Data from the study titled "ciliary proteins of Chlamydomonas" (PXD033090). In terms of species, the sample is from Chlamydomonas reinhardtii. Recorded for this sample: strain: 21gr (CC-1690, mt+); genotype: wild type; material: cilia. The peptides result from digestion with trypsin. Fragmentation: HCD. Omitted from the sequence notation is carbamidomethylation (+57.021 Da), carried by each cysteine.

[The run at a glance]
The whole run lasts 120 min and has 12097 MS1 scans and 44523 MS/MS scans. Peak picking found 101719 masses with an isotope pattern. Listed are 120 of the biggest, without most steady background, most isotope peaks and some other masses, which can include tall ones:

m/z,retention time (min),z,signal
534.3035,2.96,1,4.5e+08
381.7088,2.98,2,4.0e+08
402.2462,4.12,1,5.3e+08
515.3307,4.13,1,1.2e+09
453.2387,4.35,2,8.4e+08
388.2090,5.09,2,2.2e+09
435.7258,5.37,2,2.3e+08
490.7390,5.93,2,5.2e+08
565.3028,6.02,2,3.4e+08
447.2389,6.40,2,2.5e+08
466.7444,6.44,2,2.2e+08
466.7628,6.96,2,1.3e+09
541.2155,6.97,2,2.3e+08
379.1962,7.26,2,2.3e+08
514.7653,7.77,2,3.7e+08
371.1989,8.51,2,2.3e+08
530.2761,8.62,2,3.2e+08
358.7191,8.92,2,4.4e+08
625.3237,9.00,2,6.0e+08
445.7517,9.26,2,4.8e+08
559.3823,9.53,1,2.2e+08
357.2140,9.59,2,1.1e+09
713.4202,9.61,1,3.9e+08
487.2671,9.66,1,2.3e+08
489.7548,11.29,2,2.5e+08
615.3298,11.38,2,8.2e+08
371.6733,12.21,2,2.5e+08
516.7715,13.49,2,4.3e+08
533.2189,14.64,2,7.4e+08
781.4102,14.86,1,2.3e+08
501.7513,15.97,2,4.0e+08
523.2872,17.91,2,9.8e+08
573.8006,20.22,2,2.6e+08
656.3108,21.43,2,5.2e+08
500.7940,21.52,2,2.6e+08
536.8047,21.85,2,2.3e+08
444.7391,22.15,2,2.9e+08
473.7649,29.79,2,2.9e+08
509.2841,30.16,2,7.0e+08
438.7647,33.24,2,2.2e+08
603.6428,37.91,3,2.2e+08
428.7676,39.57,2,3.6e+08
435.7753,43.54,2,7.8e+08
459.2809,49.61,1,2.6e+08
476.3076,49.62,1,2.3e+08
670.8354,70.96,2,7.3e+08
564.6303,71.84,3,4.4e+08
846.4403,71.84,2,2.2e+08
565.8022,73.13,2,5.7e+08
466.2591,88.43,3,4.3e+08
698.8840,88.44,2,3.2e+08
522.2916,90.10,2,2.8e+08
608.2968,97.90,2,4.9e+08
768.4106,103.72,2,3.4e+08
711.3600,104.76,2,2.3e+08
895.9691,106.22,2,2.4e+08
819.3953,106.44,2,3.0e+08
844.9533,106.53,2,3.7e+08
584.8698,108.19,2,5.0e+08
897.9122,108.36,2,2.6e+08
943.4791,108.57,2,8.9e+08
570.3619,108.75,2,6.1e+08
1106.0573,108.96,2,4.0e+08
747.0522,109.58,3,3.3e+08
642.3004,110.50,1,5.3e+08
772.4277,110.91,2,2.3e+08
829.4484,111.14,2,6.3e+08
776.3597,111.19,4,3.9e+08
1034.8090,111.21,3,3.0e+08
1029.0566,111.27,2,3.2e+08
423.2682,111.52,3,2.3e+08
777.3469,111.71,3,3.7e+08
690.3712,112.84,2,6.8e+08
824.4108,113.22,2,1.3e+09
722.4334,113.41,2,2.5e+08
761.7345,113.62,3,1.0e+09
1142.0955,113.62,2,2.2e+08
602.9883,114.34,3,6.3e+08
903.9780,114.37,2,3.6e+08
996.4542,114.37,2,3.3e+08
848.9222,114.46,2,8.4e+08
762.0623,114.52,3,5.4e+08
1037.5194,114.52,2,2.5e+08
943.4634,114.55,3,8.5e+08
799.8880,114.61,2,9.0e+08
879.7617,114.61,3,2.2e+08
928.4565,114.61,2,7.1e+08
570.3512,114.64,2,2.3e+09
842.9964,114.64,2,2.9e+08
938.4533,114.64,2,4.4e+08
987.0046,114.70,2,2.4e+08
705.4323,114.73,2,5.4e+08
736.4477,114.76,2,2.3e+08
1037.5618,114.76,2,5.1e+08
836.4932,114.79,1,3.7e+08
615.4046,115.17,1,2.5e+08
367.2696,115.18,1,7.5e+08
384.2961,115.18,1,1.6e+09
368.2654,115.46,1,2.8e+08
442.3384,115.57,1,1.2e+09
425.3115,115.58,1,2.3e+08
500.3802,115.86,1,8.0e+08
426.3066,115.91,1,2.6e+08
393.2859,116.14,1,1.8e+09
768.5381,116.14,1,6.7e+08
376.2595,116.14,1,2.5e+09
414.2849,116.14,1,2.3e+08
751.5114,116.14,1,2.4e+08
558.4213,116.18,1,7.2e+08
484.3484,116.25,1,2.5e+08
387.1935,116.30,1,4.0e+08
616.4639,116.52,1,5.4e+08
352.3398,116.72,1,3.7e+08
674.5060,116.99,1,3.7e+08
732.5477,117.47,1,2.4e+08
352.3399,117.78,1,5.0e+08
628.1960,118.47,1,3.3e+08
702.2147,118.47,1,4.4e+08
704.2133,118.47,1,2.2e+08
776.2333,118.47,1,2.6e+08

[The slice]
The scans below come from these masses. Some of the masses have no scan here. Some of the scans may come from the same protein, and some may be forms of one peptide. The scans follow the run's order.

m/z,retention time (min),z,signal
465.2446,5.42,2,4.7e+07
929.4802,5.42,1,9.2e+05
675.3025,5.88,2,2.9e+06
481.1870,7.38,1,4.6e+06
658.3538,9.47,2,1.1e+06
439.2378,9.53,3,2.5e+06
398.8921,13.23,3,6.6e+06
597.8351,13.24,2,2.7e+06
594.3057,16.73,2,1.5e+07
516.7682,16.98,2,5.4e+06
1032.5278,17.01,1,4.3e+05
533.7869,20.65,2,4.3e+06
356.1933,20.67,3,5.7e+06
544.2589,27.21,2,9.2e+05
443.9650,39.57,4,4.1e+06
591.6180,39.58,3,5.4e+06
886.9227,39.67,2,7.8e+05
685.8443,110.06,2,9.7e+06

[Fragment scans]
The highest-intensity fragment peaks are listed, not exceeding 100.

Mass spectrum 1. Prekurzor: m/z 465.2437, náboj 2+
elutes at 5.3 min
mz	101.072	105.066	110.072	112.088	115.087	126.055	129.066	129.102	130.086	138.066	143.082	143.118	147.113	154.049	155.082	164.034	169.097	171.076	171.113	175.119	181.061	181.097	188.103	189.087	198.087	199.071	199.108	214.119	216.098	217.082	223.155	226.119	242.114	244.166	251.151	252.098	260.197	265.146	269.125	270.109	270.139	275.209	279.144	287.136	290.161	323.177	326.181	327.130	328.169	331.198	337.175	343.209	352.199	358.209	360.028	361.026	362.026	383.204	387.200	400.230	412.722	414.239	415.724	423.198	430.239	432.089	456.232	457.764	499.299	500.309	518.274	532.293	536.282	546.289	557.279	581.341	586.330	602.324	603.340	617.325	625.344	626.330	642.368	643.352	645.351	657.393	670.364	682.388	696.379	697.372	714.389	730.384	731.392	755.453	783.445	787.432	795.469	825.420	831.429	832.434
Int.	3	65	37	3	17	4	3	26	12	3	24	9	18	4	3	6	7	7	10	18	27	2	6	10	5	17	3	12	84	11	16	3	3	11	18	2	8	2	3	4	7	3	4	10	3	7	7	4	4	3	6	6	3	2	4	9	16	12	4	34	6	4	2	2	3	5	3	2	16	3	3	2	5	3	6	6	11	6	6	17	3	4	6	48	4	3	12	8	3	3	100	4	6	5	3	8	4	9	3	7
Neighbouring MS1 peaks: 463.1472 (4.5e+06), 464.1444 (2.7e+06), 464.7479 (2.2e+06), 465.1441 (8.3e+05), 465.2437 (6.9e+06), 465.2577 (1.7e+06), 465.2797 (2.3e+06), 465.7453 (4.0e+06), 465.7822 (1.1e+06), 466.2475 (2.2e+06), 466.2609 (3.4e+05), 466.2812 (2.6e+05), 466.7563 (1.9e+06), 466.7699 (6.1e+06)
Interpretation: SQAGSVGPAR (confidence 99%)
From: Uncharacterized protein (CHLRE_15g637050v5, A8JEB9)
Assignments:
714.39 → y8
216.10 → b2
643.35 → y7
400.23 → y4
175.12 → y1
199.07 → b2-NH3
499.30 → y5
383.20 → y4-NH3
586.33 → y6
287.14 → b3
825.42 → y9-NH3
169.10 → int(PA)
326.18 → y3-NH3
412.72 → y9-H2O^2+
343.21 → y3
188.10 → a2
198.09 → b2-H2O
270.11 → b3-NH3
327.13 → b4-NH3
626.33 → y7-NH3
696.38 → y8-H2O
625.34 → y7-H2O
269.13 → b3-H2O
155.08 → int(GP)
112.09 → immonium R-NH3
226.12 → int(GPA)
129.07 → int(AG)
101.07 → immonium Q

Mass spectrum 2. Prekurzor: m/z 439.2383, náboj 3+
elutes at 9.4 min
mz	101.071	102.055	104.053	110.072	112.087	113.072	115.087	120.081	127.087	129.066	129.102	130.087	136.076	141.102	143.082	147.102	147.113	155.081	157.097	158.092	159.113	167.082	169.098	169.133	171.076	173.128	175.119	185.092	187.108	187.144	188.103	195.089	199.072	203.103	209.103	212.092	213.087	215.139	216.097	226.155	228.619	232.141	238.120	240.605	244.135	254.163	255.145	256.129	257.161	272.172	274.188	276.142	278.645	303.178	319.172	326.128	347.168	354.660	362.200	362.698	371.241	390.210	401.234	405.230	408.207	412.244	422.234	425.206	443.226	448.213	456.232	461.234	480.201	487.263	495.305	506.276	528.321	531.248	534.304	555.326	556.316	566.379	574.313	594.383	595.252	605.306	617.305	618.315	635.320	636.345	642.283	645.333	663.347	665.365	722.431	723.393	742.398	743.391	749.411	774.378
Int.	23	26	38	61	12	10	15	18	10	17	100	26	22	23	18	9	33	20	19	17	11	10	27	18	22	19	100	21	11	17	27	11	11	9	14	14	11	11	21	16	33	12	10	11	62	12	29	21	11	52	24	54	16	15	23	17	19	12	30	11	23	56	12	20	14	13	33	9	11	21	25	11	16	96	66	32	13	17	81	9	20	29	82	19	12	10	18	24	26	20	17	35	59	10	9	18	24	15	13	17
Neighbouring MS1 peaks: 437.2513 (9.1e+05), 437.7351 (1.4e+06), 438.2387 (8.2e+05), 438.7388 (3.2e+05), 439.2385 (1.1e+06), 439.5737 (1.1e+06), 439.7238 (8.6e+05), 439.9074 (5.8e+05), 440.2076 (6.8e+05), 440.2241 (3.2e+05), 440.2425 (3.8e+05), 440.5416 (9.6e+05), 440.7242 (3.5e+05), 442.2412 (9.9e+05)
Interpretation: KGSTSLPASPSAGR (confidence 99%)
From: Uncharacterized protein (CHLRE_15g637050v5, A8JEB9)
Assignments:
175.12 → y1
487.26 → y5
244.14 → y5^2+
390.21 → y4
645.33 → y7
255.15 → b3-H2O
169.10 → b2-NH3
256.13 → b3-NH3
216.10 → int(SAG)
158.09 → y1-NH3
278.65 → y6-H2O^2+
303.18 → y3
112.09 → immonium R-NH3
232.14 → y2
461.23 → b5
443.23 → b5-H2O

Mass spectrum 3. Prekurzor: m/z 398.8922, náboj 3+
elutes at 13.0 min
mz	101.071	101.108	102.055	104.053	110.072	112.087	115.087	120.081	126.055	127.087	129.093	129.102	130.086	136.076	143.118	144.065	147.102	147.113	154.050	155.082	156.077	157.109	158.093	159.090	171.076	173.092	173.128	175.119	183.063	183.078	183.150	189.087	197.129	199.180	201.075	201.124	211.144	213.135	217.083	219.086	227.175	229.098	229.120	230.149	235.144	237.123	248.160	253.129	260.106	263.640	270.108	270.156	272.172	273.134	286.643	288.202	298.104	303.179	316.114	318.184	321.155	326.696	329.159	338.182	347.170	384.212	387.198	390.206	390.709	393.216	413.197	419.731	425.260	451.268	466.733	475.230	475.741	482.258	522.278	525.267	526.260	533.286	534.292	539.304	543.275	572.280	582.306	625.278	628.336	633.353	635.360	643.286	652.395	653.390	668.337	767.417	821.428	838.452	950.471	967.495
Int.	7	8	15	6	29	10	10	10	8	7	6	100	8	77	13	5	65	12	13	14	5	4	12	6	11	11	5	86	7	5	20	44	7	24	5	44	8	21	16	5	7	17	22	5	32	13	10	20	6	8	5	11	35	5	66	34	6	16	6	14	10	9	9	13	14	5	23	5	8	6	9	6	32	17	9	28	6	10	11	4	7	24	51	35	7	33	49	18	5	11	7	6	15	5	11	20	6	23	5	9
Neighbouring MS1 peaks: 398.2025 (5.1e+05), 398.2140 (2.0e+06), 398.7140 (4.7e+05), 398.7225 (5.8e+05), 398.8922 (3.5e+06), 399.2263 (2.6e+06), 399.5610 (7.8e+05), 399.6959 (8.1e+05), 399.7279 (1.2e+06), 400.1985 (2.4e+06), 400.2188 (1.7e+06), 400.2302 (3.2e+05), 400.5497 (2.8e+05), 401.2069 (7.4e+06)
Interpretation: KVEADLNHLR (confidence 99%)
From: Uncharacterized protein (CHLRE_15g637050v5, A8JEB9)
Assignments:
175.12 → y1
539.30 → y4
288.20 → y2
425.26 → y3
110.07 → immonium H
838.45 → y7
213.14 → y3^2+
767.42 → y6
102.06 → immonium E
652.40 → y5
318.18 → y5-NH3^2+
158.09 → y1-NH3
270.16 → y4^2+
522.28 → y4-NH3
112.09 → immonium R-NH3
326.70 → y5^2+
967.50 → y8
101.11 → a1
211.14 → b2-NH3
543.28 → b5
635.36 → y5-NH3
419.73 → y7^2+
298.10 → int(EAD-H2O)
393.22 → precursor-NH3^3+
475.74 → y8-NH3^2+
821.43 → y7-NH3
316.11 → int(EAD)
950.47 → y8-NH3
384.21 → y6^2+
157.11 → y1-H2O
525.27 → b5-H2O

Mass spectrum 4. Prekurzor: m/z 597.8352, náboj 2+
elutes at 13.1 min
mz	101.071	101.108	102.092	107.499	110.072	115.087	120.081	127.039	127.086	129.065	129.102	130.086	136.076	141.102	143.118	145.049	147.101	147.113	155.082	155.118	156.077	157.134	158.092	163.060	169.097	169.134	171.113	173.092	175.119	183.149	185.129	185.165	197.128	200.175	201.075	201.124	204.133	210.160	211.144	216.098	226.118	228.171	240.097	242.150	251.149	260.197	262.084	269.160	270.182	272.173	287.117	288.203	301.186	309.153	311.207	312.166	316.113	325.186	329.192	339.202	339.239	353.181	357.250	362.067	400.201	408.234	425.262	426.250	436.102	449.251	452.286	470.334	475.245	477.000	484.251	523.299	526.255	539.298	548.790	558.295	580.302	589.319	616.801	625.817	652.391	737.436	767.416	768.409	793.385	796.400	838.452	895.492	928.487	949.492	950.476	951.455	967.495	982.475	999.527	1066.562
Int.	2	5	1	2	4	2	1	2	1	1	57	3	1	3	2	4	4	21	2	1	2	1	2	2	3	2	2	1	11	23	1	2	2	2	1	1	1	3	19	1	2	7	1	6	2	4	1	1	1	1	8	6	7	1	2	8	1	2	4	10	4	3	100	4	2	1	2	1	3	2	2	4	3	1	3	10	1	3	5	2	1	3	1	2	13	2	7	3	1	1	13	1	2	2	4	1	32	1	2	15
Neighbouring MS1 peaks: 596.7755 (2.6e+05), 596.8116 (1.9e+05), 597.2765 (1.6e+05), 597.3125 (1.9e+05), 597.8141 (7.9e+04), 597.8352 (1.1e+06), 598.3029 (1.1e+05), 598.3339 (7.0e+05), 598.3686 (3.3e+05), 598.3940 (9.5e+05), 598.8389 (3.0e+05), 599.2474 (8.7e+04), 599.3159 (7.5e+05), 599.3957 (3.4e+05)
Same neutral mass as scan 3, in a different charge state and at about the same time. Recurring here: scan 3's y1, y2, y3, y5, y6, y7 and y8.
Interpretation: KVEADLNHLR (confidence 99%)
From: Uncharacterized protein (CHLRE_15g637050v5, A8JEB9)
Assignments:
967.50 → y8
211.14 → b2-NH3
1066.56 → y9
652.39 → y5
838.45 → y7
175.12 → y1
339.20 → b3-H2O
228.17 → b2
767.42 → y6
288.20 → y2
101.11 → a1
110.07 → immonium H
950.48 → y8-NH3
589.32 → precursor-NH3^2+
484.25 → y8^2+
210.16 → b2-H2O
475.25 → y8-H2O^2+
200.18 → a2
425.26 → y3
158.09 → y1-NH3
949.49 → y8-H2O
408.23 → y3-NH3
316.11 → int(EAD)
526.26 → b5-NH3

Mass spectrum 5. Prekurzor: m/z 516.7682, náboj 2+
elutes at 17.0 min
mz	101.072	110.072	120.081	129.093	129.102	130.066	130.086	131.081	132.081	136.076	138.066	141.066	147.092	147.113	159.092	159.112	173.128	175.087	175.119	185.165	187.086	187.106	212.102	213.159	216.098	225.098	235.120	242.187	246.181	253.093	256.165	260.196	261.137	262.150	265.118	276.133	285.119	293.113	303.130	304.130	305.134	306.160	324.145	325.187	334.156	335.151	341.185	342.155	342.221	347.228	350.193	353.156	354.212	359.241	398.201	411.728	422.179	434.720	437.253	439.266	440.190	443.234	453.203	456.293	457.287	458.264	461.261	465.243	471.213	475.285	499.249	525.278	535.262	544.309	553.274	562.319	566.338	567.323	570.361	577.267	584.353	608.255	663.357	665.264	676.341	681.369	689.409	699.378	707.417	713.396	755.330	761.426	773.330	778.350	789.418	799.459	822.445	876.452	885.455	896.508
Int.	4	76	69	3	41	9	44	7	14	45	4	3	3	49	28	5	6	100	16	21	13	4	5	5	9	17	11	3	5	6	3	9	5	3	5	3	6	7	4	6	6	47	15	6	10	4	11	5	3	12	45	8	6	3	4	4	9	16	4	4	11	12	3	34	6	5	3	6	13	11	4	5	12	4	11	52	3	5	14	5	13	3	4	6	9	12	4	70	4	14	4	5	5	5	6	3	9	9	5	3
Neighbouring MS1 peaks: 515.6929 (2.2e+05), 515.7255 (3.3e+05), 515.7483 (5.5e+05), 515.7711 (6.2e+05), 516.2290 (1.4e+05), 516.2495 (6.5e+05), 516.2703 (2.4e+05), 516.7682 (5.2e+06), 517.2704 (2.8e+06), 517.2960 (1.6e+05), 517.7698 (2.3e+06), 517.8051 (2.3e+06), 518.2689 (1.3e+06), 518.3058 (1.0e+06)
Interpretation: FWHSQSLK (confidence 99%)
From: Uncharacterized protein (CHLRE_15g637050v5, A8JEB9)
Assignments:
110.07 → immonium H
699.38 → y6
120.08 → immonium F
562.32 → y5
147.11 → y1
306.16 → a2
350.19 → y6^2+
130.09 → y1-NH3
129.10 → y1-H2O
159.09 → immonium W
225.10 → int(HS)
434.72 → y7-NH3^2+
324.15 → int(WH)
471.21 → b3
347.23 → y3
443.23 → y7^2+
681.37 → y6-H2O
341.19 → y6-H2O^2+
475.29 → y4
440.19 → int(HSQS)
334.16 → b2
216.10 → int(SQ)
260.20 → y2
353.16 → int(HSQ)
285.12 → int(SQS-H2O)
458.26 → y4-NH3
885.46 → y7
773.33 → b6
303.13 → int(SQS)
101.07 → immonium Q
755.33 → b6-H2O
544.31 → y5-H2O
453.20 → b3-H2O
242.19 → y2-H2O

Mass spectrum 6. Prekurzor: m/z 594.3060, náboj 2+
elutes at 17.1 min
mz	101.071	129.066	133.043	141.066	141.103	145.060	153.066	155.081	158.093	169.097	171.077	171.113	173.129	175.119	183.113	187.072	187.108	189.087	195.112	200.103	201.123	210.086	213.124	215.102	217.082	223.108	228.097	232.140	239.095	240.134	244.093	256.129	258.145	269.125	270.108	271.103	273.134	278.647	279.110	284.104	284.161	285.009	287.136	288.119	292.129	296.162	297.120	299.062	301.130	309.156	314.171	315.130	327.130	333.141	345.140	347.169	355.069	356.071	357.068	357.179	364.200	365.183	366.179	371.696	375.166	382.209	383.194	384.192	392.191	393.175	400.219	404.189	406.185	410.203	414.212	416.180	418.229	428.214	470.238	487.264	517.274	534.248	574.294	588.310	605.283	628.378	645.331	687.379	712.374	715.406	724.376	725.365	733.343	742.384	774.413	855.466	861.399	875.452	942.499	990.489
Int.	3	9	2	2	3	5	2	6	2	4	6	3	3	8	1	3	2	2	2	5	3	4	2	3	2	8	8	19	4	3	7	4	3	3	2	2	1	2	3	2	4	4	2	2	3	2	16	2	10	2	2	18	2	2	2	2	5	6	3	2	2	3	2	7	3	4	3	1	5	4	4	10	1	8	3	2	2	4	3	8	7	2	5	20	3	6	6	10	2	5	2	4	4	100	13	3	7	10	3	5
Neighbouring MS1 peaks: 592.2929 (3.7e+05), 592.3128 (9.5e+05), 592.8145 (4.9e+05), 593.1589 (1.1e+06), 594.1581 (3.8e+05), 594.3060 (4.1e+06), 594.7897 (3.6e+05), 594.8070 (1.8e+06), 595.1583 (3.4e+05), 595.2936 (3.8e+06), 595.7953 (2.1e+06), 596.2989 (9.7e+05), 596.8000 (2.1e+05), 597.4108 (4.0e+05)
Compared with scan 2, this peptide measures about 128.10 Da lighter. Recurring here: that scan's y1, y2, y5 and y7. Shifted by that mass: that scan's b5 to 333.14 (b4 here).
Interpretation: GSTSLPASPSAGR (confidence 99%)
From: Uncharacterized protein (CHLRE_15g637050v5, A8JEB9)
Assignments:
742.38 → y8
232.14 → y2
315.13 → b4-H2O
487.26 → y5
175.12 → y1
228.10 → b3-H2O
371.70 → y8^2+
645.33 → y7
574.29 → y6
145.06 → b2
428.21 → b5-H2O
256.13 → int(PAS)
855.47 → y9
942.50 → y10
470.24 → y5-NH3
333.14 → b4
278.65 → y6-H2O^2+
724.38 → y8-H2O
158.09 → y1-NH3

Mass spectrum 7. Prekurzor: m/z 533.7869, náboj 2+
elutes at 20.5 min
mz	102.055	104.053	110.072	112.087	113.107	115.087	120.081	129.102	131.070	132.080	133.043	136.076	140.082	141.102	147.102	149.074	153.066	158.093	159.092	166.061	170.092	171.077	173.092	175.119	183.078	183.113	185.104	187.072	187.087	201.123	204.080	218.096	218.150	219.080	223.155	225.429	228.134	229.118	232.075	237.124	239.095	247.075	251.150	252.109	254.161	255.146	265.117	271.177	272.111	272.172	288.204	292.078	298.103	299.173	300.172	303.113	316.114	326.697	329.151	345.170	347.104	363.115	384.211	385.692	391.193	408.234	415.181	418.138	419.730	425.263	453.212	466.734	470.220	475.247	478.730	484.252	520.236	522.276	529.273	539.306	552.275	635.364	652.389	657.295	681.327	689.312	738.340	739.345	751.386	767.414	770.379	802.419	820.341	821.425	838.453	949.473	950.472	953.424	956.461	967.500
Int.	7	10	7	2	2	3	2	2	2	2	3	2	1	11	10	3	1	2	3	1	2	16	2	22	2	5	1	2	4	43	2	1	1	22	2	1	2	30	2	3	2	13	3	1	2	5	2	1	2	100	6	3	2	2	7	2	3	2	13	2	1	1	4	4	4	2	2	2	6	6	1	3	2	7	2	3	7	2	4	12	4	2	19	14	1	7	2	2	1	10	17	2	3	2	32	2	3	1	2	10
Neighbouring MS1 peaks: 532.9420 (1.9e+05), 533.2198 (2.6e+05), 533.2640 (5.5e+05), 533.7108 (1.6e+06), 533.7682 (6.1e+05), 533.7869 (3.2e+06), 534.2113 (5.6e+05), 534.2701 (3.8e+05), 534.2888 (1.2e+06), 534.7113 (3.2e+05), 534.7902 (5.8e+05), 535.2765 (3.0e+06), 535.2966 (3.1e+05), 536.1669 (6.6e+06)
Relative to scan 3, the neutral mass is about 128.10 Da lighter. Recurring here: scan 3's y4, y5, y5^2+, y6, y6^2+, y7, y7^2+ and y8. Moved by the same mass: scan 3's b5 to 415.18 (b4 here).
Interpretation: VEADLNHLR (confidence 99%)
From: Uncharacterized protein (CHLRE_15g637050v5, A8JEB9)
Assignments:
201.12 → a2
838.45 → y7
229.12 → b2
175.12 → y1
652.39 → y5
539.31 → y4
767.41 → y6
967.50 → y8
475.25 → y8-H2O^2+
110.07 → immonium H
102.06 → immonium E
425.26 → y3
288.20 → y2
419.73 → y7^2+
384.21 → y6^2+
316.11 → int(EAD)
950.47 → y8-NH3
484.25 → y8^2+
949.47 → y8-H2O
112.09 → immonium R-NH3
298.10 → int(EAD-H2O)
522.28 → y4-NH3
821.43 → y7-NH3
158.09 → y1-NH3
415.18 → b4
408.23 → y3-NH3
326.70 → y5^2+
635.36 → y5-NH3
271.18 → y2-NH3

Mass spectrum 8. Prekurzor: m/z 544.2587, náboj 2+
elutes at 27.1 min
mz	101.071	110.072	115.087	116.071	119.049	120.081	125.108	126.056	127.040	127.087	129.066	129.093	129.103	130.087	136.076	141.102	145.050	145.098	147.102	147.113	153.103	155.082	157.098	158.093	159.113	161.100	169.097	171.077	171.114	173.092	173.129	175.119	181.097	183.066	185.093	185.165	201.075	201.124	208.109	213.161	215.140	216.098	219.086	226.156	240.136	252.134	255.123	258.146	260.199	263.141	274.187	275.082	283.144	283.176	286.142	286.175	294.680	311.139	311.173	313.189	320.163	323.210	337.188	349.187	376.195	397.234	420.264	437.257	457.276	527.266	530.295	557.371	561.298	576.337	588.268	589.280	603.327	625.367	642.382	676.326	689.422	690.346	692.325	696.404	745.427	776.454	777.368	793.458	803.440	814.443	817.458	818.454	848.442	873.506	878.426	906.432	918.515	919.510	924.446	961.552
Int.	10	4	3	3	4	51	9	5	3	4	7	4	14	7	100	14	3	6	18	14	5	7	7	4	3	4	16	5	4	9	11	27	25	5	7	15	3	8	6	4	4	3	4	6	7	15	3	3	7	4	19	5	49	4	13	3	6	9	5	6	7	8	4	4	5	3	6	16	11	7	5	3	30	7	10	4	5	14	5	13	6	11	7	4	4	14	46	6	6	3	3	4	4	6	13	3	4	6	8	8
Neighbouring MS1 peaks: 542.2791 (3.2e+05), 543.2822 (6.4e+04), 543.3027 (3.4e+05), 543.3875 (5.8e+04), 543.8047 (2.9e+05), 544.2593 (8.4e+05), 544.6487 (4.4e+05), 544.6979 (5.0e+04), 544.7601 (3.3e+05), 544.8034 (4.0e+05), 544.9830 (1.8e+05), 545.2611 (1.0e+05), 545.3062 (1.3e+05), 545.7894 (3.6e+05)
Interpretation: YFTDSAEVR (confidence 99%)
From: Uncharacterized protein (CHLRE_15g637050v5, A8JEB9)
Assignments:
136.08 → immonium Y
120.08 → immonium F
283.14 → a2
777.37 → y7
561.30 → y5
175.12 → y1
274.19 → y2
676.33 → y6
311.14 → b2
924.45 → y8
158.09 → y1-NH3
906.43 → y8-H2O

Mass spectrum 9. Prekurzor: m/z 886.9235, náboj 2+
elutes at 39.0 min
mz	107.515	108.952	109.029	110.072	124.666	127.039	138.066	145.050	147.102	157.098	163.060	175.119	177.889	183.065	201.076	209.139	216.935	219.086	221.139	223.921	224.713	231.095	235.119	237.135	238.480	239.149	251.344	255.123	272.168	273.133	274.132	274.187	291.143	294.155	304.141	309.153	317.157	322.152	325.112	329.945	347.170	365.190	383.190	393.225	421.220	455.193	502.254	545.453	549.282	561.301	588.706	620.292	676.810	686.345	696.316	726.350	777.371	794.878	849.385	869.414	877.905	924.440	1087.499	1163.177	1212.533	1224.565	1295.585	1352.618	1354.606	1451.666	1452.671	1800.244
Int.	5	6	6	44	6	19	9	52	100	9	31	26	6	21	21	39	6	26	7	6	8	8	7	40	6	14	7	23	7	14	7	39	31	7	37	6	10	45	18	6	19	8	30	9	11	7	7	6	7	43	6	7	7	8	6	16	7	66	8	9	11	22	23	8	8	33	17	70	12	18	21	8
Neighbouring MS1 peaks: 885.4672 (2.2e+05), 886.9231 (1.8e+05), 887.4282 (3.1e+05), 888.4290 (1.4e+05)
Relative to scan 8, the neutral mass is about 685.33 Da heavier. The peaks in common include scan 8's y1, y2, y5, y7 and y8.
Interpretation: SPHVGAHYFTDSAEVR (confidence 99%)
From: Uncharacterized protein (CHLRE_15g637050v5, A8JEB9)
Assignments:
1352.62 → y12
794.88 → y14^2+
322.15 → b3
110.07 → immonium H
561.30 → y5
237.14 → int(HV)
274.19 → y2
209.14 → int(HV-CO)
304.14 → b3-H2O
1224.57 → y10
175.12 → y1
1087.50 → y9
924.44 → y8
1452.67 → y13 M+1
1451.67 → y13
1295.59 → y11
726.35 → y13^2+
421.22 → b4
877.91 → precursor-H2O^2+
393.23 → a4
157.10 → a2
849.39 → b8
686.35 → b7
1212.53 → b11
365.19 → int(HVGA)
235.12 → int(PH)
294.16 → a3
676.81 → y12^2+
549.28 → b6
777.37 → y7

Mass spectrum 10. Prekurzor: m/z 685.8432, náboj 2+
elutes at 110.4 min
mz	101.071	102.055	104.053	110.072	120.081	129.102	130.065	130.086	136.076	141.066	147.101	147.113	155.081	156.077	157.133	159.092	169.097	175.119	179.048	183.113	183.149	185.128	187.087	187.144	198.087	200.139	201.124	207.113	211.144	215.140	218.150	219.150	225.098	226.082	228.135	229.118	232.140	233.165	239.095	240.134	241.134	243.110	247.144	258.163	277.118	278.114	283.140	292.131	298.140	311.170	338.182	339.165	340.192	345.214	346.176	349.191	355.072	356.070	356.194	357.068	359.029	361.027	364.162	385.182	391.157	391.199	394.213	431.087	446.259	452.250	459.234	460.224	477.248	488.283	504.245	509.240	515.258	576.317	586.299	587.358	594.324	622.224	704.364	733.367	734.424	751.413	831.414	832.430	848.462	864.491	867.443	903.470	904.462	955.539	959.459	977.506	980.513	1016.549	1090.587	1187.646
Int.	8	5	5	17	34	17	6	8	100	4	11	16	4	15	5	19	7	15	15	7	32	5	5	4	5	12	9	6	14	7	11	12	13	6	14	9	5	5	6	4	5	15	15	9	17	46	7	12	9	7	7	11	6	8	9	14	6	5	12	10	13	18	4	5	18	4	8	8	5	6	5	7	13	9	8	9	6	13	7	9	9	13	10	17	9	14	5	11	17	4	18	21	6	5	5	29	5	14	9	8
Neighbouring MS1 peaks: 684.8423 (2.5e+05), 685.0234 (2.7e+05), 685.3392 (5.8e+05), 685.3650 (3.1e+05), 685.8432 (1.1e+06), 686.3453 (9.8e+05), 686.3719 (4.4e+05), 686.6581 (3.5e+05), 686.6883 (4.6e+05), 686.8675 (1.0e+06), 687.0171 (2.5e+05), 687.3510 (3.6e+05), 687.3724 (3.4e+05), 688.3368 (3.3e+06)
Interpretation: (ac)-AYNLYQVQMAK (confidence 99%)
From: Uncharacterized protein (CHLRE_15g637050v5, A8JEB9)
Assignments:
136.08 → immonium Y
391.16 → b3
867.44 → y7
277.12 → b2
129.10 → y1-H2O
147.11 → y1
349.19 → y3
477.25 → y4
576.32 → y5
356.19 → int(QVQ)
200.14 → y2-H2O
218.15 → y2
201.12 → y2-NH3
504.25 → b4
101.07 → immonium Q
130.09 → y1-NH3
460.22 → y4-NH3
104.05 → immonium M
391.20 → int(YNL)

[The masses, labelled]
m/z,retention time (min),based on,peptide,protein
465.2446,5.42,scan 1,SQAGSVGPAR,Uncharacterized protein (A8JEB9)
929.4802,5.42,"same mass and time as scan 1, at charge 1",SQAGSVGPAR,Uncharacterized protein (A8JEB9)
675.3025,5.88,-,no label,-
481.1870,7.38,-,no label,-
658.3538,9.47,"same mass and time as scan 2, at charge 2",KGSTSLPASPSAGR,Uncharacterized protein (A8JEB9)
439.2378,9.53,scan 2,KGSTSLPASPSAGR,Uncharacterized protein (A8JEB9)
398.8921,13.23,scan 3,KVEADLNHLR,Uncharacterized protein (A8JEB9)
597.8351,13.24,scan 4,KVEADLNHLR,Uncharacterized protein (A8JEB9)
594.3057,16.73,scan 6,GSTSLPASPSAGR,Uncharacterized protein (A8JEB9)
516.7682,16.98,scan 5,FWHSQSLK,Uncharacterized protein (A8JEB9)
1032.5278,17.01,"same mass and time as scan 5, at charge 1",FWHSQSLK,Uncharacterized protein (A8JEB9)
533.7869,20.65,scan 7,VEADLNHLR,Uncharacterized protein (A8JEB9)
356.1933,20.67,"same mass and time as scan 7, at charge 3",VEADLNHLR,Uncharacterized protein (A8JEB9)
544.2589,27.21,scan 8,YFTDSAEVR,Uncharacterized protein (A8JEB9)
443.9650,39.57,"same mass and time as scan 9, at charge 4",SPHVGAHYFTDSAEVR,Uncharacterized protein (A8JEB9)
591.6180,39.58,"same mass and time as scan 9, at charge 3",SPHVGAHYFTDSAEVR,Uncharacterized protein (A8JEB9)
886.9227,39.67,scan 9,SPHVGAHYFTDSAEVR,Uncharacterized protein (A8JEB9)
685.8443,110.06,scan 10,(ac)-AYNLYQVQMAK,Uncharacterized protein (A8JEB9)

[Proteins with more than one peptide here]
- Scans 1, 2, 3, 4, 5, 6, 7, 8, 9 and 10: 9 peptides of Uncharacterized protein (CHLRE_15g637050v5, A8JEB9). These scans cover residues 2-12, 28-74 and 108-117 of its 122 residues.